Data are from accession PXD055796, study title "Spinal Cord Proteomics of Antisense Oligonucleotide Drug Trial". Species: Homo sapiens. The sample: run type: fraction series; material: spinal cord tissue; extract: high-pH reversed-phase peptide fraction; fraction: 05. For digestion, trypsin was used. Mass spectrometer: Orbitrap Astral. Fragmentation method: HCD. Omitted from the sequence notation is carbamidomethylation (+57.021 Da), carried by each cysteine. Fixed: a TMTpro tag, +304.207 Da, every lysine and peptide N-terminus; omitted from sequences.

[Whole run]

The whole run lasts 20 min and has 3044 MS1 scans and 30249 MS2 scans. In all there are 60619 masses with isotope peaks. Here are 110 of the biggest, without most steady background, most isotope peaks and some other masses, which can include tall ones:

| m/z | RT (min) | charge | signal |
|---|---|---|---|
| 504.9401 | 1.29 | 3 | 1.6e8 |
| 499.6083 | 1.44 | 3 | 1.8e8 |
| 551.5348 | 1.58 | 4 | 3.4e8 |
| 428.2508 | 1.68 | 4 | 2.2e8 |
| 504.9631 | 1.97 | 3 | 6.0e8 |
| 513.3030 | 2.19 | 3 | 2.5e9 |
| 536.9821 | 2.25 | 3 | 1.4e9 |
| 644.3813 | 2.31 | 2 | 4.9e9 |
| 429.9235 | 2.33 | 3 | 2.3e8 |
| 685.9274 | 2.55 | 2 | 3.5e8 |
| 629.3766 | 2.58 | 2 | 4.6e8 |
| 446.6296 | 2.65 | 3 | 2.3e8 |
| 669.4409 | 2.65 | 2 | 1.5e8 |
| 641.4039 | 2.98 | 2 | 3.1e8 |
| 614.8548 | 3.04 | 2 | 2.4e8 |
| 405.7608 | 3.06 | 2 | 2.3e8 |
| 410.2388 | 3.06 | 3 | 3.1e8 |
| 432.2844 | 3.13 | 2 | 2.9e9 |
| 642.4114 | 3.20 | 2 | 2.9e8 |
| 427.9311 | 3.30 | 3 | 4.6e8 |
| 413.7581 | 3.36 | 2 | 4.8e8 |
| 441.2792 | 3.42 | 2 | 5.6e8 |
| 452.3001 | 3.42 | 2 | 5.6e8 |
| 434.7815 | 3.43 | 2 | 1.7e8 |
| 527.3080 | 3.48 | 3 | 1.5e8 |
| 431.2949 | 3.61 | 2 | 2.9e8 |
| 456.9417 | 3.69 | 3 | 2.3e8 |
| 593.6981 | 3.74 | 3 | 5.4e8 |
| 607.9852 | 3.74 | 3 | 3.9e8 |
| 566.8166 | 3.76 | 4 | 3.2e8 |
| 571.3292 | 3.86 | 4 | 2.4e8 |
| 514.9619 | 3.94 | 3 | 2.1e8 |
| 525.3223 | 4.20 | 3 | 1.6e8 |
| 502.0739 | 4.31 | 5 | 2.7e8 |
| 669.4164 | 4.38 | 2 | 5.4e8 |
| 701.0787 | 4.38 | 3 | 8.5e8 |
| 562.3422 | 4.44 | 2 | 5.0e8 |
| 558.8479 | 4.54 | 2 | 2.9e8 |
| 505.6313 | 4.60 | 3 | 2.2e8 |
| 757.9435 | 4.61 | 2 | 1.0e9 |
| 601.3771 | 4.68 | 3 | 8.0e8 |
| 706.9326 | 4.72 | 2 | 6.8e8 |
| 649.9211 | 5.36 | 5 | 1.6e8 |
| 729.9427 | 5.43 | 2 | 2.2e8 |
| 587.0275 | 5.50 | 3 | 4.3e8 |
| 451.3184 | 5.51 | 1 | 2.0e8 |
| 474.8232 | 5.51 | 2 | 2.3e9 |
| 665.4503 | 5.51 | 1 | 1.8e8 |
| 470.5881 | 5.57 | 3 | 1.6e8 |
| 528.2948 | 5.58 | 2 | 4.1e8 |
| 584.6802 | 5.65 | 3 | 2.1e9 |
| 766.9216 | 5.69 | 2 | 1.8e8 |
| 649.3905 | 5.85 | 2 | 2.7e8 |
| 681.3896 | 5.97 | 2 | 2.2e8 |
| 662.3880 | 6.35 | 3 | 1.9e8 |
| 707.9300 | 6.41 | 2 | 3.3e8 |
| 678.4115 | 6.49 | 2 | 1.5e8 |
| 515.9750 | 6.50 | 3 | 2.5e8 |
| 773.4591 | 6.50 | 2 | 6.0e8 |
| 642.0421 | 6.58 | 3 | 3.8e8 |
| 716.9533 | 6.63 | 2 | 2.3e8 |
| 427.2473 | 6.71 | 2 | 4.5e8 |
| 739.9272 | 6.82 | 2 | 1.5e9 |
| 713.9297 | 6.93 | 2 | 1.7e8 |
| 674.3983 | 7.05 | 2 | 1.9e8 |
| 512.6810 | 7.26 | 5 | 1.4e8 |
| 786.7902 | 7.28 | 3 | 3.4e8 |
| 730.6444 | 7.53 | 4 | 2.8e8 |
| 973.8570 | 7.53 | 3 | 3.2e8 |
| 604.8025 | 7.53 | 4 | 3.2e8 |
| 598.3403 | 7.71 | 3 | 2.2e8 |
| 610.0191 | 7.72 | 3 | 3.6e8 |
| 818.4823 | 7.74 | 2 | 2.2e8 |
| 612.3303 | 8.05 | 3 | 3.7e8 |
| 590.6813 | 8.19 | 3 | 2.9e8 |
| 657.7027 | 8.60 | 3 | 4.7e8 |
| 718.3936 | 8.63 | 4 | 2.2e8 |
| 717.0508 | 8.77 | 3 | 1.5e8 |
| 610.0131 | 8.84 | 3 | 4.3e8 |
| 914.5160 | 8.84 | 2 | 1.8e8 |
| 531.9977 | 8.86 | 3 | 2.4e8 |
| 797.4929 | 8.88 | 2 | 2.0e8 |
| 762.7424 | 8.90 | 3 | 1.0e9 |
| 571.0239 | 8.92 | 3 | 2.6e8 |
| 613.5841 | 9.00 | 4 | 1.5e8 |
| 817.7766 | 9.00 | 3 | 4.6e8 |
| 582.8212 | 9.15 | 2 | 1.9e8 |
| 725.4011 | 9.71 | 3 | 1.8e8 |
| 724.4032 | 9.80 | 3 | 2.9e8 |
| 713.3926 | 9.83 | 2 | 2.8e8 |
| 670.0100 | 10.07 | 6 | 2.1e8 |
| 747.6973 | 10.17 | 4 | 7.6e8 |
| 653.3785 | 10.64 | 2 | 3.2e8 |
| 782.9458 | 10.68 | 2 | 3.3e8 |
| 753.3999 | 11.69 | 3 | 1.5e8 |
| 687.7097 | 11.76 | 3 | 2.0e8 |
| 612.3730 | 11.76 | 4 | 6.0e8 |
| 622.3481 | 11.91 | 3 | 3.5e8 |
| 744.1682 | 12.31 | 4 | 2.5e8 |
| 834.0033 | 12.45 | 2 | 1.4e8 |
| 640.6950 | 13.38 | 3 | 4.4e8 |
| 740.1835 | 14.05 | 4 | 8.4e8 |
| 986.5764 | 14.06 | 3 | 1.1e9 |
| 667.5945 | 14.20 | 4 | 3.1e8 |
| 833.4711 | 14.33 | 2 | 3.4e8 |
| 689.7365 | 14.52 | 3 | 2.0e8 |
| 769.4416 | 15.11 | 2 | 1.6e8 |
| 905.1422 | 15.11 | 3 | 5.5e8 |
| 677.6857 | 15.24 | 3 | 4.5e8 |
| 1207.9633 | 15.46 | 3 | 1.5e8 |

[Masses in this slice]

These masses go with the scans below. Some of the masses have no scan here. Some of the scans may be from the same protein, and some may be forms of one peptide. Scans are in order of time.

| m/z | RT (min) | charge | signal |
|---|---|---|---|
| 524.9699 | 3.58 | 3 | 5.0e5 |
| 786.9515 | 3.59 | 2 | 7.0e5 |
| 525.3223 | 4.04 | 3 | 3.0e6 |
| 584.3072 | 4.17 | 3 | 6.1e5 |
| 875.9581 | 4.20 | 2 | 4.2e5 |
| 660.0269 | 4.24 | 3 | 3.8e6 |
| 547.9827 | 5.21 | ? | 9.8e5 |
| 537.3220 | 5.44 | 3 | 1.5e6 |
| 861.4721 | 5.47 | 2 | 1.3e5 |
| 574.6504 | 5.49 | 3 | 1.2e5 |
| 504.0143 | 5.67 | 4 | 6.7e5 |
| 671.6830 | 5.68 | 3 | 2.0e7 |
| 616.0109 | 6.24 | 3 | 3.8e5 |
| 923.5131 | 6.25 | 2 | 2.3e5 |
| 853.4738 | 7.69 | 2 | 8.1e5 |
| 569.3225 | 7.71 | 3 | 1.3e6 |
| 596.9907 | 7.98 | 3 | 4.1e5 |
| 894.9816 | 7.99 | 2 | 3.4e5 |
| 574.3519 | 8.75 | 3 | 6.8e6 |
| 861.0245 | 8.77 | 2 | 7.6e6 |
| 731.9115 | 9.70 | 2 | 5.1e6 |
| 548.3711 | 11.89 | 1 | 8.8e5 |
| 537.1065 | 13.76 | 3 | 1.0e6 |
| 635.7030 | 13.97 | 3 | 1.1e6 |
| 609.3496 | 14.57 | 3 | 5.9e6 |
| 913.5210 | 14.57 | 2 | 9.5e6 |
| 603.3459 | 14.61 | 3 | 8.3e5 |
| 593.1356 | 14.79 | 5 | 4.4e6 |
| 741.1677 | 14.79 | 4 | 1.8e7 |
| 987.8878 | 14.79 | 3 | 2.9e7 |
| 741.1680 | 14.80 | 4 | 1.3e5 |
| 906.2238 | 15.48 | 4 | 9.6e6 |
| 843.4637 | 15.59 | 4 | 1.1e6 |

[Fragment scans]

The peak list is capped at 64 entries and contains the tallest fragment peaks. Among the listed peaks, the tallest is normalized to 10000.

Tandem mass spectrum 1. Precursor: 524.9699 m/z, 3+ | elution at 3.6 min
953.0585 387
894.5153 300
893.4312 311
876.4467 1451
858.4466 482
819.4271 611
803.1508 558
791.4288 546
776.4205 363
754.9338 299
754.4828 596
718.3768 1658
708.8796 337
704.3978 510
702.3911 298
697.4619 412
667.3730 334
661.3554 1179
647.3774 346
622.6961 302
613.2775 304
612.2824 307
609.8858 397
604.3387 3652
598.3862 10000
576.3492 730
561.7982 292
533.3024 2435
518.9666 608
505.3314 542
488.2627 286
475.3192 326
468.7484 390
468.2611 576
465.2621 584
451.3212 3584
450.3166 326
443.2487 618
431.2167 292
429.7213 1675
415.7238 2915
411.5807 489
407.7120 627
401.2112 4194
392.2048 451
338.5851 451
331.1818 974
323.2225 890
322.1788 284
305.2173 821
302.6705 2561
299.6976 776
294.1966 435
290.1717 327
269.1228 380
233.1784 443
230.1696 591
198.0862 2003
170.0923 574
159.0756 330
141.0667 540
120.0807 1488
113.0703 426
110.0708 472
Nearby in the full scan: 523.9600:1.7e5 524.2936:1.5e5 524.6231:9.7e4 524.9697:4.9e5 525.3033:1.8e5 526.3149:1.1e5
Peaks accounted for: [(451.3212, "y1"), (598.3862, "y2"), (299.6976, "y2^2"), (697.4619, "y3"), (754.4828, "y4"), (533.3024, "b4"), (604.3387, "b5"), (661.3554, "b6"), (718.3768, "b7"), (819.4271, "b8"), (876.4467, "b9"), (858.4466, "b9-18"), (791.4288, "a8"), (518.9666, "precursor-18^3"), (141.0667, "int GT-18"), (159.0756, "int GT"), (120.0807, "F immonium")]
Assignment: GGGGAGGTGVFK - high, 99%
Protein: Dedicator of cytokinesis protein 10 (DOCK10, Q96BY6)

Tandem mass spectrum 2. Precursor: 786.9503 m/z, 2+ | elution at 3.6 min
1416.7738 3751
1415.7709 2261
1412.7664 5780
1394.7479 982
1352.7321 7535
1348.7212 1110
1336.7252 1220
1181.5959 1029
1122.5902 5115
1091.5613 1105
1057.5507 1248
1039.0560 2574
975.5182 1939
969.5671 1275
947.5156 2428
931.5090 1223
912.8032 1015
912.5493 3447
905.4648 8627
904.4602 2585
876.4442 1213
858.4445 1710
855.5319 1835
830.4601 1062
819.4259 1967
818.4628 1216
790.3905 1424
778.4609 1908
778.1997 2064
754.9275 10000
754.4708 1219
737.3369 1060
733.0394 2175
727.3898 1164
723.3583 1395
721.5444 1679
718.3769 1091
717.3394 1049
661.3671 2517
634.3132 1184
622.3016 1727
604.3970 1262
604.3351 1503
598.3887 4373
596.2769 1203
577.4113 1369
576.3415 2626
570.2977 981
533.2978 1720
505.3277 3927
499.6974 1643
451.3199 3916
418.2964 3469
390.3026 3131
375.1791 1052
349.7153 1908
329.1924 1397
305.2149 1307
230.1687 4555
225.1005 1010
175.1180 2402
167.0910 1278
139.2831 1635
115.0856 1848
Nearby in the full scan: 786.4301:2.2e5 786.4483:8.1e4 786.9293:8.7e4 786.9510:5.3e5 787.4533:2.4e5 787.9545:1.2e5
The same neutral mass as scan 1, at another charge and at about the same time. Shared peaks include scan 1's b5, b6, b7, b8, b9, y1, y2 and y4.
Peaks accounted for: [(451.3199, "y1"), (598.3887, "y2"), (754.4708, "y4"), (855.5319, "y5"), (912.5493, "y6"), (969.5671, "y7"), (533.2978, "b4"), (604.3351, "b5"), (661.3671, "b6"), (718.3769, "b7"), (819.4259, "b8"), (876.4442, "b9"), (975.5182, "b10"), (1122.5902, "b11"), (858.4445, "b9-18"), (576.3415, "a5"), (947.5156, "a10"), (305.2149, "whole tag")]
Assignment: GGGGAGGTGVFK - high, 99%
Protein: Dedicator of cytokinesis protein 10 (DOCK10, Q96BY6)

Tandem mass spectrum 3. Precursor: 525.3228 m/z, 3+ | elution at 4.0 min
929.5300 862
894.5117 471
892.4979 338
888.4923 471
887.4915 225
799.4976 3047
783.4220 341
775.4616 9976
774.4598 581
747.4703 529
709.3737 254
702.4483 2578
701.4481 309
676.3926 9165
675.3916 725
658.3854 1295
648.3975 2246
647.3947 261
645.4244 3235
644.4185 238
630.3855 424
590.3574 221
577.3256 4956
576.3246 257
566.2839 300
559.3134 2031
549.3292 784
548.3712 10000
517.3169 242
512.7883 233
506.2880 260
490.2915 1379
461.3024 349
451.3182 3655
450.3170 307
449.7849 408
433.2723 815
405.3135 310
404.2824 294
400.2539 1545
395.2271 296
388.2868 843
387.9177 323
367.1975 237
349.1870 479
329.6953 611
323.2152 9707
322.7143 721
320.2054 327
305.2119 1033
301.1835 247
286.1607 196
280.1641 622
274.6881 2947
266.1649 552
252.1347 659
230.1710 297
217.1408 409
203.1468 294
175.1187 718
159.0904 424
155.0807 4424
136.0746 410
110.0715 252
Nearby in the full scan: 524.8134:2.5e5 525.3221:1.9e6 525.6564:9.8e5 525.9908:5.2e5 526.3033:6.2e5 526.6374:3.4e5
Peaks accounted for: [(451.3182, "y1"), (548.3712, "y2"), (274.6881, "y2^2"), (645.4244, "y3"), (323.2152, "y3^2"), (702.4483, "y4"), (799.4976, "y5"), (400.2539, "y5^2"), (449.7849, "y6^2"), (433.2723, "b1"), (490.2915, "b2"), (577.3256, "b3"), (676.3926, "b4"), (775.4616, "b5"), (929.5300, "b7"), (559.3134, "b3-18"), (658.3854, "b4-18"), (549.3292, "a3"), (648.3975, "a4"), (747.4703, "a5"), (155.0807, "int PG"), (252.1347, "int PGP"), (349.1870, "int PGPP"), (305.2119, "whole tag")]
Assignment: QGSVVPGPPK - high, 99%
Protein: Microtubule-associated protein 6 (MAP6, Q96JE9)

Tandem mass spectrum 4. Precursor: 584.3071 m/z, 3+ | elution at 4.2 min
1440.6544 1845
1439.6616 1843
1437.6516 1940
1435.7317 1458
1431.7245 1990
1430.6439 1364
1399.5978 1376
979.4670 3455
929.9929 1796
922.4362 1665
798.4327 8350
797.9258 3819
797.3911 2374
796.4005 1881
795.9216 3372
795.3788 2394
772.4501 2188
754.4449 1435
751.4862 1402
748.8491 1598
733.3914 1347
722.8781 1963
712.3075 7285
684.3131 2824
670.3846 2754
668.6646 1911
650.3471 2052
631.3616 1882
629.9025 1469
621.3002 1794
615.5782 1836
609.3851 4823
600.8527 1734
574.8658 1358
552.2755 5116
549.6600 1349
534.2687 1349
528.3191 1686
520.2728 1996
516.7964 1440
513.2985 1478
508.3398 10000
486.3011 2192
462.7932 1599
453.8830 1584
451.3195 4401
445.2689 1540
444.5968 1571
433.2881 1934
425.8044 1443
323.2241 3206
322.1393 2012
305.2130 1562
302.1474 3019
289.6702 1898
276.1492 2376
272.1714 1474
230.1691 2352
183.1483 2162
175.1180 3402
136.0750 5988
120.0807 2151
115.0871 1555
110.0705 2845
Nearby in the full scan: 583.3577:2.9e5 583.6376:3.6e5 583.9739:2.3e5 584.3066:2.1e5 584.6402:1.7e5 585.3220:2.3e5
Peaks accounted for: [(451.3195, "y1"), (508.3398, "y2"), (609.3851, "y3"), (772.4501, "y4"), (552.2755, "b2"), (712.3075, "b3"), (922.4362, "b5"), (979.4670, "b6"), (754.4449, "y4-18"), (534.2687, "b2-18"), (684.3131, "a3"), (322.1393, "int GYT"), (136.0750, "Y immonium"), (305.2130, "whole tag")]
Assignment: CSCPLGYTGK - high, 99%
Protein: Neurogenic locus notch homolog protein 2 (NOTCH2, Q04721)

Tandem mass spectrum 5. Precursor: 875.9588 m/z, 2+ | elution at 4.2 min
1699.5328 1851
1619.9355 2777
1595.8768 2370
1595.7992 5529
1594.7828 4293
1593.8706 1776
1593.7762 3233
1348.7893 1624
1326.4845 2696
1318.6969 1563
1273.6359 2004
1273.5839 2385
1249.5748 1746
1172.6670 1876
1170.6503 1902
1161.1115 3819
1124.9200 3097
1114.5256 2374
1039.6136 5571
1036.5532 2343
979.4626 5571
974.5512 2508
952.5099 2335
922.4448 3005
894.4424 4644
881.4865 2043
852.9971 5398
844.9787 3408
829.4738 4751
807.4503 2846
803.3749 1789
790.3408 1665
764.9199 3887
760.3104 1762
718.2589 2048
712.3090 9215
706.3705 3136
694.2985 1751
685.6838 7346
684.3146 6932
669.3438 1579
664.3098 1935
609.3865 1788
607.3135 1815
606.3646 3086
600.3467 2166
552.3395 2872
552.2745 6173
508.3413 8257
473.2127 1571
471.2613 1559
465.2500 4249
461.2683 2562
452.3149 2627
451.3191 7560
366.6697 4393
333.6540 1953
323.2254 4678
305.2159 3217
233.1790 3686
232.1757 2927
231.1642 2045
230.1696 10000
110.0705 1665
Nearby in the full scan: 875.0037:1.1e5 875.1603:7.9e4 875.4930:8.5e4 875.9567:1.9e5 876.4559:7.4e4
Same neutral mass as scan 4, in a different charge state and at about the same time. The peaks in common include that scan's b2, b3, b5, b6, y1, y2 and y3.
Peaks accounted for: [(451.3191, "y1"), (508.3413, "y2"), (609.3865, "y3"), (829.4738, "y5"), (1039.6136, "y7"), (465.2500, "b1"), (552.2745, "b2"), (712.3090, "b3"), (922.4448, "b5"), (979.4626, "b6"), (694.2985, "b3-18"), (684.3146, "a3"), (305.2159, "whole tag")]
Assignment: CSCPLGYTGK - high, 99%
Protein: Neurogenic locus notch homolog protein 2 (NOTCH2, Q04721)

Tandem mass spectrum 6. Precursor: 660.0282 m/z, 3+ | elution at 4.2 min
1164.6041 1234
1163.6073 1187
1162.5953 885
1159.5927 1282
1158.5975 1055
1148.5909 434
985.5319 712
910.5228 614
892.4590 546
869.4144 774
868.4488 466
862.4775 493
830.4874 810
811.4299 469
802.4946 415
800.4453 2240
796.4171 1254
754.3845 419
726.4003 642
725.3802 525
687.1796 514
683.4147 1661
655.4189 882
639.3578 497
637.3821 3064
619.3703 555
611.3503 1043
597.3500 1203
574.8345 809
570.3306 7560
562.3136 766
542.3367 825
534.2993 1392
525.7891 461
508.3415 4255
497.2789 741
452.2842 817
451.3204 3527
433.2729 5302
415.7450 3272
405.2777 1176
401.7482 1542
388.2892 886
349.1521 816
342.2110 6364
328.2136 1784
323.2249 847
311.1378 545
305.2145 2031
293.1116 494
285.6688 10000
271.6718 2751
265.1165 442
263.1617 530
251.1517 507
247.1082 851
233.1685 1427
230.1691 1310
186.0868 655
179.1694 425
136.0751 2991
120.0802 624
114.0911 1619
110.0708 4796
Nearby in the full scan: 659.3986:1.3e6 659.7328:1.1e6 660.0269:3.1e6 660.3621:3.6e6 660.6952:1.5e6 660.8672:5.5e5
Peaks accounted for: [(451.3204, "y1"), (508.3415, "y2"), (637.3821, "y3"), (800.4453, "y4"), (985.5319, "y6"), (1148.5909, "y7"), (433.2729, "b1"), (570.3306, "b2"), (285.6688, "b2^2"), (683.4147, "b3"), (342.2110, "b3^2"), (830.4874, "b4"), (415.7450, "b4^2"), (497.2789, "b5^2"), (525.7891, "b6^2"), (619.3703, "y3-18"), (405.2777, "a1"), (542.3367, "a2"), (655.4189, "a3"), (802.4946, "a4"), (186.0868, "int GQ"), (251.1517, "int HL"), (265.1165, "int YE-28"), (293.1116, "int YE"), (311.1378, "int FY"), (349.1521, "int YGQ"), (110.0708, "H immonium"), (120.0802, "F immonium"), (136.0751, "Y immonium"), (305.2145, "whole tag")]
Assignment: QHLFYGQYEGK - high, 99%
Protein: Importin-9 (IPO9, Q96P70)

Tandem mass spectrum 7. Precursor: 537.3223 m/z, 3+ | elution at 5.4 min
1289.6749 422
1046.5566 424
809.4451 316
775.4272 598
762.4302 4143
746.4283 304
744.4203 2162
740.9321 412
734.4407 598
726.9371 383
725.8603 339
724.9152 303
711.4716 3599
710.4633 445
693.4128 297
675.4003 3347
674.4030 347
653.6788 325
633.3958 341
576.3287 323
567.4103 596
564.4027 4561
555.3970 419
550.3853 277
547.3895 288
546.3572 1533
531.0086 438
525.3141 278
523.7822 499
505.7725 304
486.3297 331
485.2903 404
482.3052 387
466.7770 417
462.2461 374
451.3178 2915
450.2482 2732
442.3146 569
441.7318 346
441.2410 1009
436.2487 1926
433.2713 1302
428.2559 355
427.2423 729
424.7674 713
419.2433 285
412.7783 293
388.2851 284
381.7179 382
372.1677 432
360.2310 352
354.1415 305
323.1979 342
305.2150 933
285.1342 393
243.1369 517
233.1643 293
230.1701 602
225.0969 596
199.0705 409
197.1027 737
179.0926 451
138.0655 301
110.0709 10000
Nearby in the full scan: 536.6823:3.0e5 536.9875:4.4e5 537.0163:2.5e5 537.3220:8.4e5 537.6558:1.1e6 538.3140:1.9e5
Peaks accounted for: [(451.3178, "y1"), (564.4027, "y2"), (711.4716, "y3"), (424.7674, "y4^2"), (433.2713, "b2"), (546.3572, "b3"), (675.4003, "b4"), (762.4302, "b5"), (450.2482, "b6^2"), (1046.5566, "b7"), (523.7822, "b7^2"), (744.4203, "b5-18"), (441.2410, "b6-18^2"), (197.1027, "int SH-28"), (225.0969, "int SH"), (285.1342, "int HF"), (354.1415, "int ESH"), (372.1677, "int SHF"), (110.0709, "H immonium"), (305.2150, "whole tag")]
Assignment: GALESHFLK - high, 99%
Protein: POU domain, class 3, transcription factor 1 (POU3F1, Q03052) (or a close relative)

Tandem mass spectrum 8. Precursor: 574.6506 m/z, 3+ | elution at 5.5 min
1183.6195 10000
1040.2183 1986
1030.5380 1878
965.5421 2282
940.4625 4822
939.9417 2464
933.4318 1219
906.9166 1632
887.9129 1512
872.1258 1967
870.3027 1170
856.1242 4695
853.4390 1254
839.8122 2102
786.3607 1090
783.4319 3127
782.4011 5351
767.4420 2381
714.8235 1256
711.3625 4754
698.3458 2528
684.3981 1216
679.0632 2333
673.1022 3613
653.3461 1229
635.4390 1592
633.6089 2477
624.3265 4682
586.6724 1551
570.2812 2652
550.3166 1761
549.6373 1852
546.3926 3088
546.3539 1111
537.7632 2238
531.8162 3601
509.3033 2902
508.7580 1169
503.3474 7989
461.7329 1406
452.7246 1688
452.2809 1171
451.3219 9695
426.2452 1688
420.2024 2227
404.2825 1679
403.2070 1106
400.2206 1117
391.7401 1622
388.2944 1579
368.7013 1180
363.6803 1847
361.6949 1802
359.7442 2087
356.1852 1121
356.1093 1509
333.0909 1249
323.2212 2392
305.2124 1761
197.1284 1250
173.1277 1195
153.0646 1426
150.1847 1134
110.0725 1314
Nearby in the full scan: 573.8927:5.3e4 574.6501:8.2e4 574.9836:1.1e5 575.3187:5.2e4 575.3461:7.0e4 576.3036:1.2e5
Peaks accounted for: [(451.3219, "y1"), (635.4390, "y3"), (391.7401, "y4^2"), (452.2809, "b1"), (509.3033, "b2"), (624.3265, "b3"), (711.3625, "b4"), (782.4011, "b5"), (853.4390, "b6"), (940.4625, "b7"), (546.3926, "y2-18"), (359.7442, "y4-64^2"), (426.2452, "y5-18^2"), (305.2124, "whole tag")]
Assignment: FGDSAASM(+15.99)AIK - high, 99%
Protein: Hypoxia up-regulated protein 1 (HYOU1, Q9Y4L1)

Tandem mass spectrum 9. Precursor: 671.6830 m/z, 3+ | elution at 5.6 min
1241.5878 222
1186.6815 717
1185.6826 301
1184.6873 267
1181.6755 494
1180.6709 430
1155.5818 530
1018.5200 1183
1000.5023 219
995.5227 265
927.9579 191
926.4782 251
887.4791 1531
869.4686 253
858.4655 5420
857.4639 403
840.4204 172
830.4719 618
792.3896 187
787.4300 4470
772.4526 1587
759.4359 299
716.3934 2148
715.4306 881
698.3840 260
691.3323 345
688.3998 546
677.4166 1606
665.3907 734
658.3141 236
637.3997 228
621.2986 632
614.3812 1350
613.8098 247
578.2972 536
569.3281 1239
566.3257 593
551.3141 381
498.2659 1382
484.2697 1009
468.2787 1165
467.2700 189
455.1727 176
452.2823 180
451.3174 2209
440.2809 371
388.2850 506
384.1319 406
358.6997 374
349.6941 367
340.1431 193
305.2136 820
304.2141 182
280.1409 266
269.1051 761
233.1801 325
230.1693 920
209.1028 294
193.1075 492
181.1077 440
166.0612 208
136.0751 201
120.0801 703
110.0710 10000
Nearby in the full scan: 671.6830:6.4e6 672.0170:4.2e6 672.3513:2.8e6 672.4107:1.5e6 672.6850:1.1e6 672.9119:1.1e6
Peaks accounted for: [(451.3174, "y1"), (614.3812, "y2"), (715.4306, "y3"), (772.4526, "y4"), (887.4791, "y5"), (1018.5200, "y6"), (1155.5818, "y7"), (578.2972, "y7^2"), (613.8098, "y8^2"), (468.2787, "b1"), (569.3281, "b2"), (716.3934, "b3"), (787.4300, "b4"), (858.4655, "b5"), (995.5227, "b6"), (498.2659, "b6^2"), (1241.5878, "b8"), (621.2986, "b8^2"), (869.4686, "y5-18"), (1000.5023, "y6-18"), (551.3141, "b2-18"), (698.3840, "b3-18"), (691.3323, "b10-18^2"), (440.2809, "a1"), (688.3998, "a3"), (759.4359, "a4"), (830.4719, "a5"), (181.1077, "int AH-28"), (209.1028, "int AH"), (269.1051, "int HM"), (280.1409, "int AAH"), (340.1431, "int AHM"), (384.1319, "int HMD"), (455.1727, "int AHMD"), (110.0710, "H immonium"), (120.0801, "F immonium"), (136.0751, "Y immonium"), (305.2136, "whole tag")]
Assignment: YTFAAHMDGTYK - high, 99%
Protein: Transmembrane emp24 domain-containing protein 2 (TMED2, Q15363)

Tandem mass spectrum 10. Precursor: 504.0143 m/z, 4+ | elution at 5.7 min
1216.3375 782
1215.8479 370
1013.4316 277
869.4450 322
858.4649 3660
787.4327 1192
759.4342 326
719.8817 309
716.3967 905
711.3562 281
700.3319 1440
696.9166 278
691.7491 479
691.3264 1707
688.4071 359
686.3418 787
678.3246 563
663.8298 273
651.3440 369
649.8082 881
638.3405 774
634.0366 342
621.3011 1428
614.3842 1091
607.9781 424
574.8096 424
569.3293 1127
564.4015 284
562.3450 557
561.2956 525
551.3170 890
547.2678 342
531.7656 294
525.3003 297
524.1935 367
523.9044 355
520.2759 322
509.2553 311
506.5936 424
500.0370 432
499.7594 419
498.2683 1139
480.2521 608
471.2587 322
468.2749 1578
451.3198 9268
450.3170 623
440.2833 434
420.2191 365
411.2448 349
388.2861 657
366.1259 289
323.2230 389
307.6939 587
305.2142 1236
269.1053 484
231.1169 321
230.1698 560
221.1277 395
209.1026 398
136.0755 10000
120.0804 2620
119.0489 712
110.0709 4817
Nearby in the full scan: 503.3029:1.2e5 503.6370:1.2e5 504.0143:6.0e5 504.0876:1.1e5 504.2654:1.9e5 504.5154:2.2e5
Same neutral mass as scan 9, in a different charge state and at about the same time. Shared peaks include that scan's b2, b3, b4, b5, b6^2, b8^2, y1 and y2.
Peaks accounted for: [(451.3198, "y1"), (614.3842, "y2"), (307.6939, "y2^2"), (468.2749, "b1"), (569.3293, "b2"), (716.3967, "b3"), (787.4327, "b4"), (858.4649, "b5"), (498.2683, "b6^2"), (621.3011, "b8^2"), (649.8082, "b9^2"), (700.3319, "b10^2"), (551.3170, "b2-18"), (691.3264, "b10-18^2"), (440.2833, "a1"), (688.4071, "a3"), (759.4342, "a4"), (499.7594, "precursor-17^4"), (209.1026, "int AH"), (269.1053, "int HM"), (110.0709, "H immonium"), (120.0804, "F immonium"), (136.0755, "Y immonium"), (305.2142, "whole tag")]
Assignment: YTFAAHMDGTYK - high, 99%
Protein: Transmembrane emp24 domain-containing protein 2 (TMED2, Q15363)

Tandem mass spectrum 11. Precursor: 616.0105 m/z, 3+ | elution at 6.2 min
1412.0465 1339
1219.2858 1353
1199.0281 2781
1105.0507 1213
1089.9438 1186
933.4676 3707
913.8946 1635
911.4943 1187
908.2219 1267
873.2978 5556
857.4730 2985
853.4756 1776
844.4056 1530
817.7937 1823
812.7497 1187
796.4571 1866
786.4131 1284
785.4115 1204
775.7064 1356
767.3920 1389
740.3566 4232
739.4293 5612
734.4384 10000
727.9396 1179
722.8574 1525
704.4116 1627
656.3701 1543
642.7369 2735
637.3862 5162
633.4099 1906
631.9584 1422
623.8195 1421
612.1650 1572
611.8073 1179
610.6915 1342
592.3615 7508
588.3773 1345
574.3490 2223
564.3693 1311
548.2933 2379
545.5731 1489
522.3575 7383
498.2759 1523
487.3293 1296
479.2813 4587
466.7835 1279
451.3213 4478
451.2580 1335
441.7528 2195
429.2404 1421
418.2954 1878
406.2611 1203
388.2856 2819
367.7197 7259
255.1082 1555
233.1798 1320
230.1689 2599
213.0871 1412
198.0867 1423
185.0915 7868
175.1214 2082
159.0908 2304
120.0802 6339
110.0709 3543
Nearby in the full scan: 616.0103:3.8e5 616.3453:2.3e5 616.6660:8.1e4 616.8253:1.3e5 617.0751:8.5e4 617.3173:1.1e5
Peaks accounted for: [(451.3213, "y1"), (522.3575, "y2"), (637.3862, "y3"), (734.4384, "y4"), (367.7197, "y4^2"), (479.2813, "b2"), (592.3615, "b3"), (739.4293, "b4"), (796.4571, "b5"), (853.4756, "b6"), (574.3490, "b3-18"), (564.3693, "a3"), (120.0802, "F immonium")]
Assignment: SSLFGGGTTPDAK - high, 99%
Protein: Hypoxia up-regulated protein 1 (HYOU1, Q9Y4L1)

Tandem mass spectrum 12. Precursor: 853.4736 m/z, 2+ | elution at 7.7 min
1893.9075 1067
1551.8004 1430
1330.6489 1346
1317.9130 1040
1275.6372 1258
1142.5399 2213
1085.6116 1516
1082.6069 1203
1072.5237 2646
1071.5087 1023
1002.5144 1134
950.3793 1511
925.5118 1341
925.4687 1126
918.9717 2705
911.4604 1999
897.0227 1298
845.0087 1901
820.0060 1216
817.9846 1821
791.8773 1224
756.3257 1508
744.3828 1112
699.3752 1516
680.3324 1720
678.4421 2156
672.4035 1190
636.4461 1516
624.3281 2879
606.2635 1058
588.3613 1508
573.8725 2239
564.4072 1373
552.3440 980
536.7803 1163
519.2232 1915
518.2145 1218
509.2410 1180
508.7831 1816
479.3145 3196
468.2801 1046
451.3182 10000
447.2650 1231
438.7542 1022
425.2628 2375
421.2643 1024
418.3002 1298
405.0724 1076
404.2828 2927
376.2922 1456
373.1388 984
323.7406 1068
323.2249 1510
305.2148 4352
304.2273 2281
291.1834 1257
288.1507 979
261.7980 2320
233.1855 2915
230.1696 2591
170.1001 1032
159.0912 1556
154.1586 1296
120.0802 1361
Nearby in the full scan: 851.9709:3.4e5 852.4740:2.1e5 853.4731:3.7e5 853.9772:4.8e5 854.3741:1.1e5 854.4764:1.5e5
Peaks accounted for: [(451.3182, "y1"), (564.4072, "y2"), (1082.6069, "y8"), (624.3281, "b3"), (1071.5087, "b8"), (1142.5399, "b9"), (120.0802, "F immonium"), (305.2148, "whole tag")]
Assignment: FGDSAASMAIK - low, 60%
Protein: Hypoxia up-regulated protein 1 (HYOU1, Q9Y4L1), if the peptide is right

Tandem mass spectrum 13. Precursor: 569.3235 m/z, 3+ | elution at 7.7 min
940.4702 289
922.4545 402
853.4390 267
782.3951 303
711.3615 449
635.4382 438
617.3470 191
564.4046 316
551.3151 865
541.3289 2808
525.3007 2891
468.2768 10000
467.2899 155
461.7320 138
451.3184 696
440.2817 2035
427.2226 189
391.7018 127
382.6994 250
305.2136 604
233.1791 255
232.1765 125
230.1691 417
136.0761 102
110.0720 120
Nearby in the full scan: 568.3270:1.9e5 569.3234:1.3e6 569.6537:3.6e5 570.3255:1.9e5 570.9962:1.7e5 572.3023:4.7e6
Against scan 8, this peptide measures about 15.98 Da lighter. Shared peaks include scan 8's b4, b5, b6, b7, y1 and y3.
Peaks accounted for: [(451.3184, "y1"), (564.4046, "y2"), (635.4382, "y3"), (711.3615, "b4"), (782.3951, "b5"), (853.4390, "b6"), (940.4702, "b7"), (922.4545, "b7-18"), (305.2136, "whole tag")]
Assignment: FGDSAASMAIK - fairly high, 90%
Protein: Hypoxia up-regulated protein 1 (HYOU1, Q9Y4L1)

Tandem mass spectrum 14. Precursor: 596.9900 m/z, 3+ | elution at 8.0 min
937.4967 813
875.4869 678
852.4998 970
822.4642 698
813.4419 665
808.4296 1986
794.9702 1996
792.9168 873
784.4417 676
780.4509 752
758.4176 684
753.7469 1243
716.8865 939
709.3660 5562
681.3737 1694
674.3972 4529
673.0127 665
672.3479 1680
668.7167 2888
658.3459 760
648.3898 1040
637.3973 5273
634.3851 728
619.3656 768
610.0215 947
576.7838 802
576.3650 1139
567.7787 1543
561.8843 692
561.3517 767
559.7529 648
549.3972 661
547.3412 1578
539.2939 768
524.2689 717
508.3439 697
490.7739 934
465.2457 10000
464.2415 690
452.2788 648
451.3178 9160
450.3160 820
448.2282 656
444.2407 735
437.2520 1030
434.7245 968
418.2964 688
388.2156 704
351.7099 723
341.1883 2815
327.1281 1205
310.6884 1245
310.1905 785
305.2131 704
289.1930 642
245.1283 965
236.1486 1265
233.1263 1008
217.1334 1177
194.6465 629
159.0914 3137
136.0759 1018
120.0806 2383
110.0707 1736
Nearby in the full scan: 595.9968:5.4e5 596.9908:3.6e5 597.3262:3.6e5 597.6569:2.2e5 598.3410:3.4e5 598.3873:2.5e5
Peaks accounted for: [(451.3178, "y1"), (637.3973, "y2"), (852.4998, "y4"), (465.2457, "b1"), (709.3660, "b3"), (808.4296, "b4"), (310.6884, "y2-17^2"), (437.2520, "a1"), (681.3737, "a3"), (217.1334, "int PF-28"), (245.1283, "int PF"), (120.0806, "F immonium"), (159.0914, "W immonium"), (305.2131, "whole tag")]
Assignment: CPFVENTWK - high, 99%
Protein: Uncharacterized protein C3orf38 (C3orf38, Q5JPI3)

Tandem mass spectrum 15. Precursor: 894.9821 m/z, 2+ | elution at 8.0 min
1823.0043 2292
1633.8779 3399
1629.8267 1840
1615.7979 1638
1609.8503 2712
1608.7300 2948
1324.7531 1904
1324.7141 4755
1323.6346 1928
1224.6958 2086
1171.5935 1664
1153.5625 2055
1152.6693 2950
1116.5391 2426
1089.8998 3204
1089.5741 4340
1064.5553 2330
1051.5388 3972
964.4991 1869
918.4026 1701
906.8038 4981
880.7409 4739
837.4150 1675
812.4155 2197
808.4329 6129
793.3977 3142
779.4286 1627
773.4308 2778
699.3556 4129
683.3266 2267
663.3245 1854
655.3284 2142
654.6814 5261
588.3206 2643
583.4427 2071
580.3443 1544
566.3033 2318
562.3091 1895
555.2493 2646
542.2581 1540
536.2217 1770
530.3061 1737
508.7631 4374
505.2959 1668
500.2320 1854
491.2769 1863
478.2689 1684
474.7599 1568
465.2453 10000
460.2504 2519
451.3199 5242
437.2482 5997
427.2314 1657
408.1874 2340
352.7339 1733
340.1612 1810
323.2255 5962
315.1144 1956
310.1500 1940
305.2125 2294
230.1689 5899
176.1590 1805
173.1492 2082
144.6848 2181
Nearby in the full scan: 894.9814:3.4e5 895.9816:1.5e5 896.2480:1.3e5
Same neutral mass as scan 14, in a different charge state and at about the same time. Recurring here: scan 14's b1, b4 and y1.
Peaks accounted for: [(451.3199, "y1"), (491.2769, "y5^2"), (1324.7141, "y8"), (465.2453, "b1"), (808.4329, "b4"), (1051.5388, "b6"), (964.4991, "y5-17"), (437.2482, "a1"), (305.2125, "whole tag")]
Assignment: CPFVENTWK - fairly high, 90%
Protein: Uncharacterized protein C3orf38 (C3orf38, Q5JPI3)

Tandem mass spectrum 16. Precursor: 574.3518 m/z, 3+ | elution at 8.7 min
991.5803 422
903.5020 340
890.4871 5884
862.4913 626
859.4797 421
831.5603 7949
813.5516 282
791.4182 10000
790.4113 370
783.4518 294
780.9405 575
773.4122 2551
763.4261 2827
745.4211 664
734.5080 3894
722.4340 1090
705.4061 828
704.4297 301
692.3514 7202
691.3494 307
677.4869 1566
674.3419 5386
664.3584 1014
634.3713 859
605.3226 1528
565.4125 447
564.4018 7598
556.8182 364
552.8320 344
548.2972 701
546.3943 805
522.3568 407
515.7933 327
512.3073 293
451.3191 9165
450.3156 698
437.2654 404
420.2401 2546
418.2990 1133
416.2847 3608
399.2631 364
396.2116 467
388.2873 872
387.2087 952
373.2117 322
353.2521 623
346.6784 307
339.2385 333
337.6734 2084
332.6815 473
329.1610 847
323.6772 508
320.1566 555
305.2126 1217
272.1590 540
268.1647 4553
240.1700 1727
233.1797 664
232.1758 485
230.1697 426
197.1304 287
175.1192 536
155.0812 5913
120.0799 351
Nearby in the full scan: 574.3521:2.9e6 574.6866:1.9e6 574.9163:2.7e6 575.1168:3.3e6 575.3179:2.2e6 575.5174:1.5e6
Peaks accounted for: [(451.3191, "y1"), (564.4018, "y2"), (677.4869, "y3"), (734.5080, "y4"), (831.5603, "y5"), (416.2847, "y5^2"), (420.2401, "b1"), (548.2972, "b2"), (605.3226, "b3"), (692.3514, "b4"), (791.4182, "b5"), (890.4871, "b6"), (546.3943, "y2-18"), (674.3419, "b4-18"), (773.4122, "b5-18"), (664.3584, "a4"), (763.4261, "a5"), (862.4913, "a6"), (155.0812, "int PG"), (268.1647, "int PGL"), (305.2126, "whole tag")]
Assignment: DQGSVVPGLLK - high, 99%
Protein: Microtubule-associated protein 6 (MAP6, Q96JE9)

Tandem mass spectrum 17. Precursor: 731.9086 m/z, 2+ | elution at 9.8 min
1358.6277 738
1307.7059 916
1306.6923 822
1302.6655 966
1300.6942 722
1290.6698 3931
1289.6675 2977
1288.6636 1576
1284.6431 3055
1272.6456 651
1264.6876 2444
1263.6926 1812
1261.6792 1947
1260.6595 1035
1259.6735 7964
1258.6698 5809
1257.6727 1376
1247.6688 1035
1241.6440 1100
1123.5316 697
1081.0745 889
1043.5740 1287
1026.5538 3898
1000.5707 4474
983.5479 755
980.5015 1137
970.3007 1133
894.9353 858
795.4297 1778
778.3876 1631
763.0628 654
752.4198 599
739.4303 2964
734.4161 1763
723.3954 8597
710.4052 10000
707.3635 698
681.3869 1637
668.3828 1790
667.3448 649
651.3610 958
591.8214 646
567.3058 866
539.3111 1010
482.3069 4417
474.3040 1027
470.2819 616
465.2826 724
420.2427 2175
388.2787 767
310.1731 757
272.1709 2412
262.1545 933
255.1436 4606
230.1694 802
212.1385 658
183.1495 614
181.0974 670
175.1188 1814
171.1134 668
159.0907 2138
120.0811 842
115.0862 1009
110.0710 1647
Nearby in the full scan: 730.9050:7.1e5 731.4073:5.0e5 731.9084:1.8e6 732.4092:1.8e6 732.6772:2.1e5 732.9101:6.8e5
Peaks accounted for: [(175.1188, "y1"), (272.1709, "y2"), (482.3069, "y4"), (668.3828, "y5"), (739.4303, "y6"), (1043.5740, "y8"), (420.2427, "b1"), (567.3058, "b2"), (795.4297, "b4"), (255.1436, "y2-17"), (465.2826, "y4-17"), (651.3610, "y5-17"), (1026.5538, "y8-17"), (707.3635, "b3-17"), (539.3111, "a2"), (723.3954, "precursor-17^2"), (120.0811, "F immonium"), (159.0907, "W immonium")]
Assignment: DFR(+0.98)AWPLPR - fairly high, 90%
Protein: Microtubule-associated protein 6 (MAP6, Q96JE9)

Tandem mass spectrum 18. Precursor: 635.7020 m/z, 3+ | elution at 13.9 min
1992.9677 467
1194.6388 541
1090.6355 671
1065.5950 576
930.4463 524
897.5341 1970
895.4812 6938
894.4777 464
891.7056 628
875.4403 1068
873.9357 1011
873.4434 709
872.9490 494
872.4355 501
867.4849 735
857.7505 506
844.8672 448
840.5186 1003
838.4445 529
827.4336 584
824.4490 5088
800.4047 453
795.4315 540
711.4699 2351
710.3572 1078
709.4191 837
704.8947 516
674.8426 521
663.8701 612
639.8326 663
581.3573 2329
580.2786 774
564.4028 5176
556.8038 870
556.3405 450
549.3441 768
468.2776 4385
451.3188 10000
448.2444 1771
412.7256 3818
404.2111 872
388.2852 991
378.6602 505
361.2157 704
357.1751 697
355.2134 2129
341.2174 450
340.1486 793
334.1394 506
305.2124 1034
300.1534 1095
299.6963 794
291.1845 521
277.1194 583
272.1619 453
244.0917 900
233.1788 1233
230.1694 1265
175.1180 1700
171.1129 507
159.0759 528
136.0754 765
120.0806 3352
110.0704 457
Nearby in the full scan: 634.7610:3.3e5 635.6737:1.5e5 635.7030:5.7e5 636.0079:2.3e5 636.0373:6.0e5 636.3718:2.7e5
Peaks accounted for: [(451.3188, "y1"), (564.4028, "y2"), (711.4699, "y3"), (840.5186, "y4"), (897.5341, "y5"), (468.2776, "b1"), (581.3573, "b2"), (709.4191, "b3"), (824.4490, "b4"), (895.4812, "b5"), (1065.5950, "b7"), (1194.6388, "b8"), (867.4849, "a5"), (171.1129, "int LG"), (244.0917, "int QD"), (277.1194, "int EF"), (300.1534, "int DAL"), (334.1394, "int GEF"), (357.1751, "int LQD"), (120.0806, "F immonium"), (136.0754, "Y immonium"), (305.2124, "whole tag")]
Assignment: YLQDALGEFIK - high, 99%
Protein: Disabled homolog 2-interacting protein (DAB2IP, Q5VWQ8)

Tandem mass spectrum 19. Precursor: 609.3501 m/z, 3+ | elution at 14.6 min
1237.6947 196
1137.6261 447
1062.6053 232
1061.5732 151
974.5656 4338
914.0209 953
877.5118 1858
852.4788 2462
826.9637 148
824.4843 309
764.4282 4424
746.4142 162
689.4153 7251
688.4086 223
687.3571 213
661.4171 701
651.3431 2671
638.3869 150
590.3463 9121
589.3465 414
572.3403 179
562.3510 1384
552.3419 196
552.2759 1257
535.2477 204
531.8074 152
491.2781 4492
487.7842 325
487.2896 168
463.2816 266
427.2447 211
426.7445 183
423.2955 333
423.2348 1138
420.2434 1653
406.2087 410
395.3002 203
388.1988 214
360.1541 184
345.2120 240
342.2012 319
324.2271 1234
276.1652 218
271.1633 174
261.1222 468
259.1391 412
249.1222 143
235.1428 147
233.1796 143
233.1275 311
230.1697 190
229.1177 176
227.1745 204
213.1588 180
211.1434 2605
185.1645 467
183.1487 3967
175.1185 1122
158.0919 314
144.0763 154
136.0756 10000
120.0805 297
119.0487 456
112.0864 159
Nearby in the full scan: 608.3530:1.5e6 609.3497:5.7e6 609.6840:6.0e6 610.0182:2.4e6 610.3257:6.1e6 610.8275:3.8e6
Peaks accounted for: [(175.1185, "y1"), (276.1652, "y2"), (423.2348, "y3"), (552.2759, "y4"), (651.3431, "y5"), (764.4282, "y6"), (877.5118, "y7"), (974.5656, "y8"), (487.7842, "y8^2"), (1137.6261, "y9"), (420.2434, "b1"), (491.2781, "b2"), (590.3463, "b3"), (689.4153, "b4"), (852.4788, "b5"), (1062.6053, "b7"), (158.0919, "y1-17"), (259.1391, "y2-17"), (406.2087, "y3-17"), (535.2477, "y4-17"), (746.4142, "y6-18"), (572.3403, "b3-18"), (463.2816, "a2"), (562.3510, "a3"), (661.4171, "a4"), (824.4843, "a5"), (183.1487, "int PI-28"), (185.1645, "int LV-28"), (211.1434, "int PI"), (213.1588, "int LV"), (227.1745, "int IL"), (229.1177, "int VE"), (233.1275, "int YP-28"), (249.1222, "int FT"), (261.1222, "int YP"), (324.2271, "int PIL"), (342.2012, "int LVE"), (423.2955, "int PILV"), (487.2896, "int YPIL"), (552.3419, "int PILVE"), (112.0864, "R-17 immonium"), (120.0805, "F immonium"), (136.0756, "Y immonium")]
Assignment: DAVVYPILVEFTR - high, 99%
Protein: Hypoxia up-regulated protein 1 (HYOU1, Q9Y4L1)

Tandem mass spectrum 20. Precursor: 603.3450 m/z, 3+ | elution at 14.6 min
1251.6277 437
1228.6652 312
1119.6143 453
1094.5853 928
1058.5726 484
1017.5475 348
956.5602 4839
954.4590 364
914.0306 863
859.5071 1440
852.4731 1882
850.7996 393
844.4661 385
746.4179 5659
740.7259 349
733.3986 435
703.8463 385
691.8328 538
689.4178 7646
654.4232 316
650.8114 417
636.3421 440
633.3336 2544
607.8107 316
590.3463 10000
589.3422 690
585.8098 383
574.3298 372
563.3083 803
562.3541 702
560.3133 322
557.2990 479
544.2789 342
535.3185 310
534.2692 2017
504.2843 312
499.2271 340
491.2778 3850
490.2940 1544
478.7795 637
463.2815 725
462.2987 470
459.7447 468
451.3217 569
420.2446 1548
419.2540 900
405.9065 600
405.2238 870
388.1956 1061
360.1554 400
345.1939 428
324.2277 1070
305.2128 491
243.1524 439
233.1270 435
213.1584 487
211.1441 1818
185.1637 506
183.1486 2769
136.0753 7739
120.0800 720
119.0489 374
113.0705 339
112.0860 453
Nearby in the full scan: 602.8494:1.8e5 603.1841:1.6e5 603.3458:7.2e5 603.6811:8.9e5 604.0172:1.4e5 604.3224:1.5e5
Relative to scan 19, the neutral mass is about 18.02 Da lighter. Shared peaks include that scan's b1, b2, b3, b4 and b5. Moved by the same mass: that scan's y3 to 405.2238, y4 to 534.2692, y5 to 633.3336, y6 to 746.4179, y7 to 859.5071.
Peaks accounted for: [(405.2238, "y3"), (534.2692, "y4"), (633.3336, "y5"), (746.4179, "y6"), (859.5071, "y7"), (956.5602, "y8"), (478.7795, "y8^2"), (1119.6143, "y9"), (560.3133, "y9^2"), (420.2446, "b1"), (491.2778, "b2"), (590.3463, "b3"), (689.4178, "b4"), (852.4731, "b5"), (388.1956, "y3-17"), (463.2815, "a2"), (562.3541, "a3"), (183.1486, "int PI-28"), (185.1637, "int LV-28"), (211.1441, "int PI"), (213.1584, "int LV"), (324.2277, "int PIL"), (360.1554, "int EFT(-18.01)"), (112.0860, "R-17 immonium"), (120.0800, "F immonium"), (136.0753, "Y immonium"), (305.2128, "whole tag")]
Assignment: DAVVYPILVEFT(-18.01)R - fairly high, 85%
Protein: Hypoxia up-regulated protein 1 (HYOU1, Q9Y4L1)

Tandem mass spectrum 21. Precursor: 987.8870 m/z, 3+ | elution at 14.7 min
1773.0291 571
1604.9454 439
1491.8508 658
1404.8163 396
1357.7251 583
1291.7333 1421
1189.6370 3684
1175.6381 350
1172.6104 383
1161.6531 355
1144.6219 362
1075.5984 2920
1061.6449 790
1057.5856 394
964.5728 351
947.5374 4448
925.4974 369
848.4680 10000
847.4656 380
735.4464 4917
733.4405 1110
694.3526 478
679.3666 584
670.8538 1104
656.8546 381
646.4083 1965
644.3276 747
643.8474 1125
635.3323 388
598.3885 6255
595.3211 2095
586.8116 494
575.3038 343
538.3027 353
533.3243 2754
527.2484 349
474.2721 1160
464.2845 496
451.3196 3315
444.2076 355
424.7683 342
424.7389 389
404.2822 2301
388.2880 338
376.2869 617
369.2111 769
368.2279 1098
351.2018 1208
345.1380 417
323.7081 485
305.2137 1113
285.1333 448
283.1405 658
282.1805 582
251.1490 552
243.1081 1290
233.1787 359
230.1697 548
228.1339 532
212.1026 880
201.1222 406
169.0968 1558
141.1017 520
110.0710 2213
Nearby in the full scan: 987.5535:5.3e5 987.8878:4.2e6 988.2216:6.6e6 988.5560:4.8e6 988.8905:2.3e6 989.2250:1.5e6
Peaks accounted for: [(451.3196, "y1"), (598.3885, "y2"), (735.4464, "y3"), (368.2279, "y3^2"), (424.7683, "y4^2"), (1061.6449, "y6"), (1291.7333, "y8"), (1404.8163, "y9"), (1491.8508, "y10"), (1604.9454, "y11"), (1773.0291, "y13"), (404.2822, "b1"), (533.3243, "b2"), (646.4083, "b3"), (733.4405, "b4"), (848.4680, "b5"), (947.5374, "b6"), (1075.5984, "b7"), (1189.6370, "b8"), (1357.7251, "b10"), (1172.6104, "b8-17"), (376.2869, "a1"), (141.1017, "int PA-28"), (169.0968, "int PA"), (201.1222, "int LS"), (212.1026, "int NP"), (228.1339, "int VQ"), (243.1081, "int QN"), (251.1490, "int LH"), (282.1805, "int PAI"), (283.1405, "int NPA"), (285.1333, "int HF"), (345.1380, "int TEN"), (369.2111, "int PAIS"), (444.2076, "int TENV"), (110.0710, "H immonium"), (305.2137, "whole tag")]
Assignment: VELSDVQNPAISITENVLHFK - high, 99%
Protein: Very-long-chain (3R)-3-hydroxyacyl-CoA dehydratase 3 (HACD3, Q9P035)

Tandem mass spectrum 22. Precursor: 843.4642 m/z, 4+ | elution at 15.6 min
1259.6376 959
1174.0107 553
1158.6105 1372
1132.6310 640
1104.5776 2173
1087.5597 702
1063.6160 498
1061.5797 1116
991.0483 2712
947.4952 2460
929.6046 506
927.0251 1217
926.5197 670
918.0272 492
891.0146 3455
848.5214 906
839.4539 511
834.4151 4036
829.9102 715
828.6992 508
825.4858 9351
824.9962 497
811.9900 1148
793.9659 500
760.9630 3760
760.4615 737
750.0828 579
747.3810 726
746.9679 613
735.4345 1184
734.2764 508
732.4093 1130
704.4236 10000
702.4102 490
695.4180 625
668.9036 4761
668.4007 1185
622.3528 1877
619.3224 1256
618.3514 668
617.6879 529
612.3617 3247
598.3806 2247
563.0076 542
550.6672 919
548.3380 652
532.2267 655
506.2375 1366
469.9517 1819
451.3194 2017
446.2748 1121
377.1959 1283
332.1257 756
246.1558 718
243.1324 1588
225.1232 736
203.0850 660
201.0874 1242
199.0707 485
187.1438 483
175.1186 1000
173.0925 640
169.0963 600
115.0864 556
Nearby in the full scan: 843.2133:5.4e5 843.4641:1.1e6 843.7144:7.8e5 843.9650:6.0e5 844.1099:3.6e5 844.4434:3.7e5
Peaks accounted for: [(175.1186, "y1"), (246.1558, "y2"), (377.1959, "y3"), (506.2375, "y4"), (619.3224, "y5"), (747.3810, "y6"), (834.4151, "y7"), (947.4952, "y8"), (548.3380, "b4^2"), (612.3617, "b5^2"), (668.9036, "b6^2"), (704.4236, "b7^2"), (760.9630, "b8^2"), (825.4858, "b9^2"), (891.0146, "b10^2"), (926.5197, "b11^2"), (991.0483, "b12^2"), (695.4180, "b7-18^2"), (173.0925, "int TA"), (201.0874, "int AE"), (203.0850, "int MA"), (225.1232, "int LE-18"), (243.1324, "int LE"), (332.1257, "int EMA"), (927.0251, "b11^2 M+1")]
Assignment: KTQEQLALEMAELTARISQLEMAR isolated at M+2 - medium, 80%; KTQEQLALEMAELTARISQ(+0.98)LEMAR isolated at M+1 - very low, 10%
Protein: Moesin (MSN, P26038)

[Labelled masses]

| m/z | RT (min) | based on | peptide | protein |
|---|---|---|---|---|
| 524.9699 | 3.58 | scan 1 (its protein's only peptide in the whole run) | GGGGAGGTGVFK | DOCK10 (rests on one peptide) |
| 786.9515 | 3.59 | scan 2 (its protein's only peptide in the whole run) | GGGGAGGTGVFK | DOCK10 (rests on one peptide) |
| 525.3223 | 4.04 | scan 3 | QGSVVPGPPK | MAP6 |
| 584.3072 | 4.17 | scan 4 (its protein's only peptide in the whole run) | CSCPLGYTGK | NOTCH2 (rests on one peptide) |
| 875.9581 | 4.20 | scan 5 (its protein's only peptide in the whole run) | CSCPLGYTGK | NOTCH2 (rests on one peptide) |
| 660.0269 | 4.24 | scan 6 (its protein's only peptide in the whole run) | QHLFYGQYEGK | IPO9 (rests on one peptide) |
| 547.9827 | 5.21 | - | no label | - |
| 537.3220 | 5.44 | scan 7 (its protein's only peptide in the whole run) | GALESHFLK | POU3F1 (or a close relative) (rests on one peptide) |
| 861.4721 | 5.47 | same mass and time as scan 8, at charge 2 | FGDSAASM(+15.99)AIK | HYOU1 |
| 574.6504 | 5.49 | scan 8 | FGDSAASM(+15.99)AIK | HYOU1 |
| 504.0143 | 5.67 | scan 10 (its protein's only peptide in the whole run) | YTFAAHMDGTYK | TMED2 (rests on one peptide) |
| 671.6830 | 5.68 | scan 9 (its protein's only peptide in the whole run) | YTFAAHMDGTYK | TMED2 (rests on one peptide) |
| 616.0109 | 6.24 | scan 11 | SSLFGGGTTPDAK | HYOU1 |
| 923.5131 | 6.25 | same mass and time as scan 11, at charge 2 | SSLFGGGTTPDAK | HYOU1 |
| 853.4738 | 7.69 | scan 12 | FGDSAASMAIK (uncertain) | HYOU1, if the peptide is right |
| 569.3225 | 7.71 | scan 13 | FGDSAASMAIK | HYOU1 |
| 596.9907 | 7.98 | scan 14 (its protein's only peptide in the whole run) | CPFVENTWK | C3orf38 (rests on one peptide) |
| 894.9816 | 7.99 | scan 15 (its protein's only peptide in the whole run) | CPFVENTWK | C3orf38 (rests on one peptide) |
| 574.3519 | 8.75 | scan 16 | DQGSVVPGLLK | MAP6 |
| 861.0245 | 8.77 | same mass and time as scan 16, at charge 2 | DQGSVVPGLLK | MAP6 |
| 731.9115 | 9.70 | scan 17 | DFR(+0.98)AWPLPR | MAP6 |
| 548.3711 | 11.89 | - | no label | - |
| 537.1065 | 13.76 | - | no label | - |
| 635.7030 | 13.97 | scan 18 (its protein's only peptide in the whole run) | YLQDALGEFIK | DAB2IP (rests on one peptide) |
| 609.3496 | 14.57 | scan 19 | DAVVYPILVEFTR | HYOU1 |
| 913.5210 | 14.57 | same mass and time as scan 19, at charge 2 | DAVVYPILVEFTR | HYOU1 |
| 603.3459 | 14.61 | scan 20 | DAVVYPILVEFT(-18.01)R | HYOU1 |
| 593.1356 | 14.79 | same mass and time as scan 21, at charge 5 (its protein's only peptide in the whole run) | VELSDVQNPAISITENVLHFK | HACD3 (rests on one peptide) |
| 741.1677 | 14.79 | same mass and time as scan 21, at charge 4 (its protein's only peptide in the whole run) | VELSDVQNPAISITENVLHFK | HACD3 (rests on one peptide) |
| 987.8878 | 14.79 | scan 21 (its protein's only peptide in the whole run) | VELSDVQNPAISITENVLHFK | HACD3 (rests on one peptide) |
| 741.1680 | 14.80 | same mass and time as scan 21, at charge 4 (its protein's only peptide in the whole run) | VELSDVQNPAISITENVLHFK | HACD3 (rests on one peptide) |
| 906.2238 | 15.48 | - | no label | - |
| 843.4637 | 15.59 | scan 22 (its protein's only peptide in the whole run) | KTQEQLALEMAELTARISQLEMAR isolated at M+2 (uncertain) | MSN (rests on one peptide) |

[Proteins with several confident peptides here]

- Scans 3, 16 and 17: 3 peptides of Microtubule-associated protein 6 (MAP6, Q96JE9). These scans cover residues 159-167, 462-472 and 485-494 of its 813 residues.
- Scans 8, 11, 13, 19 and 20: 3 peptides of Hypoxia up-regulated protein 1 (HYOU1, Q9Y4L1). These scans cover residues 81-91, 439-451 and 582-594 of its 999 residues. Scan 12 may belong here too.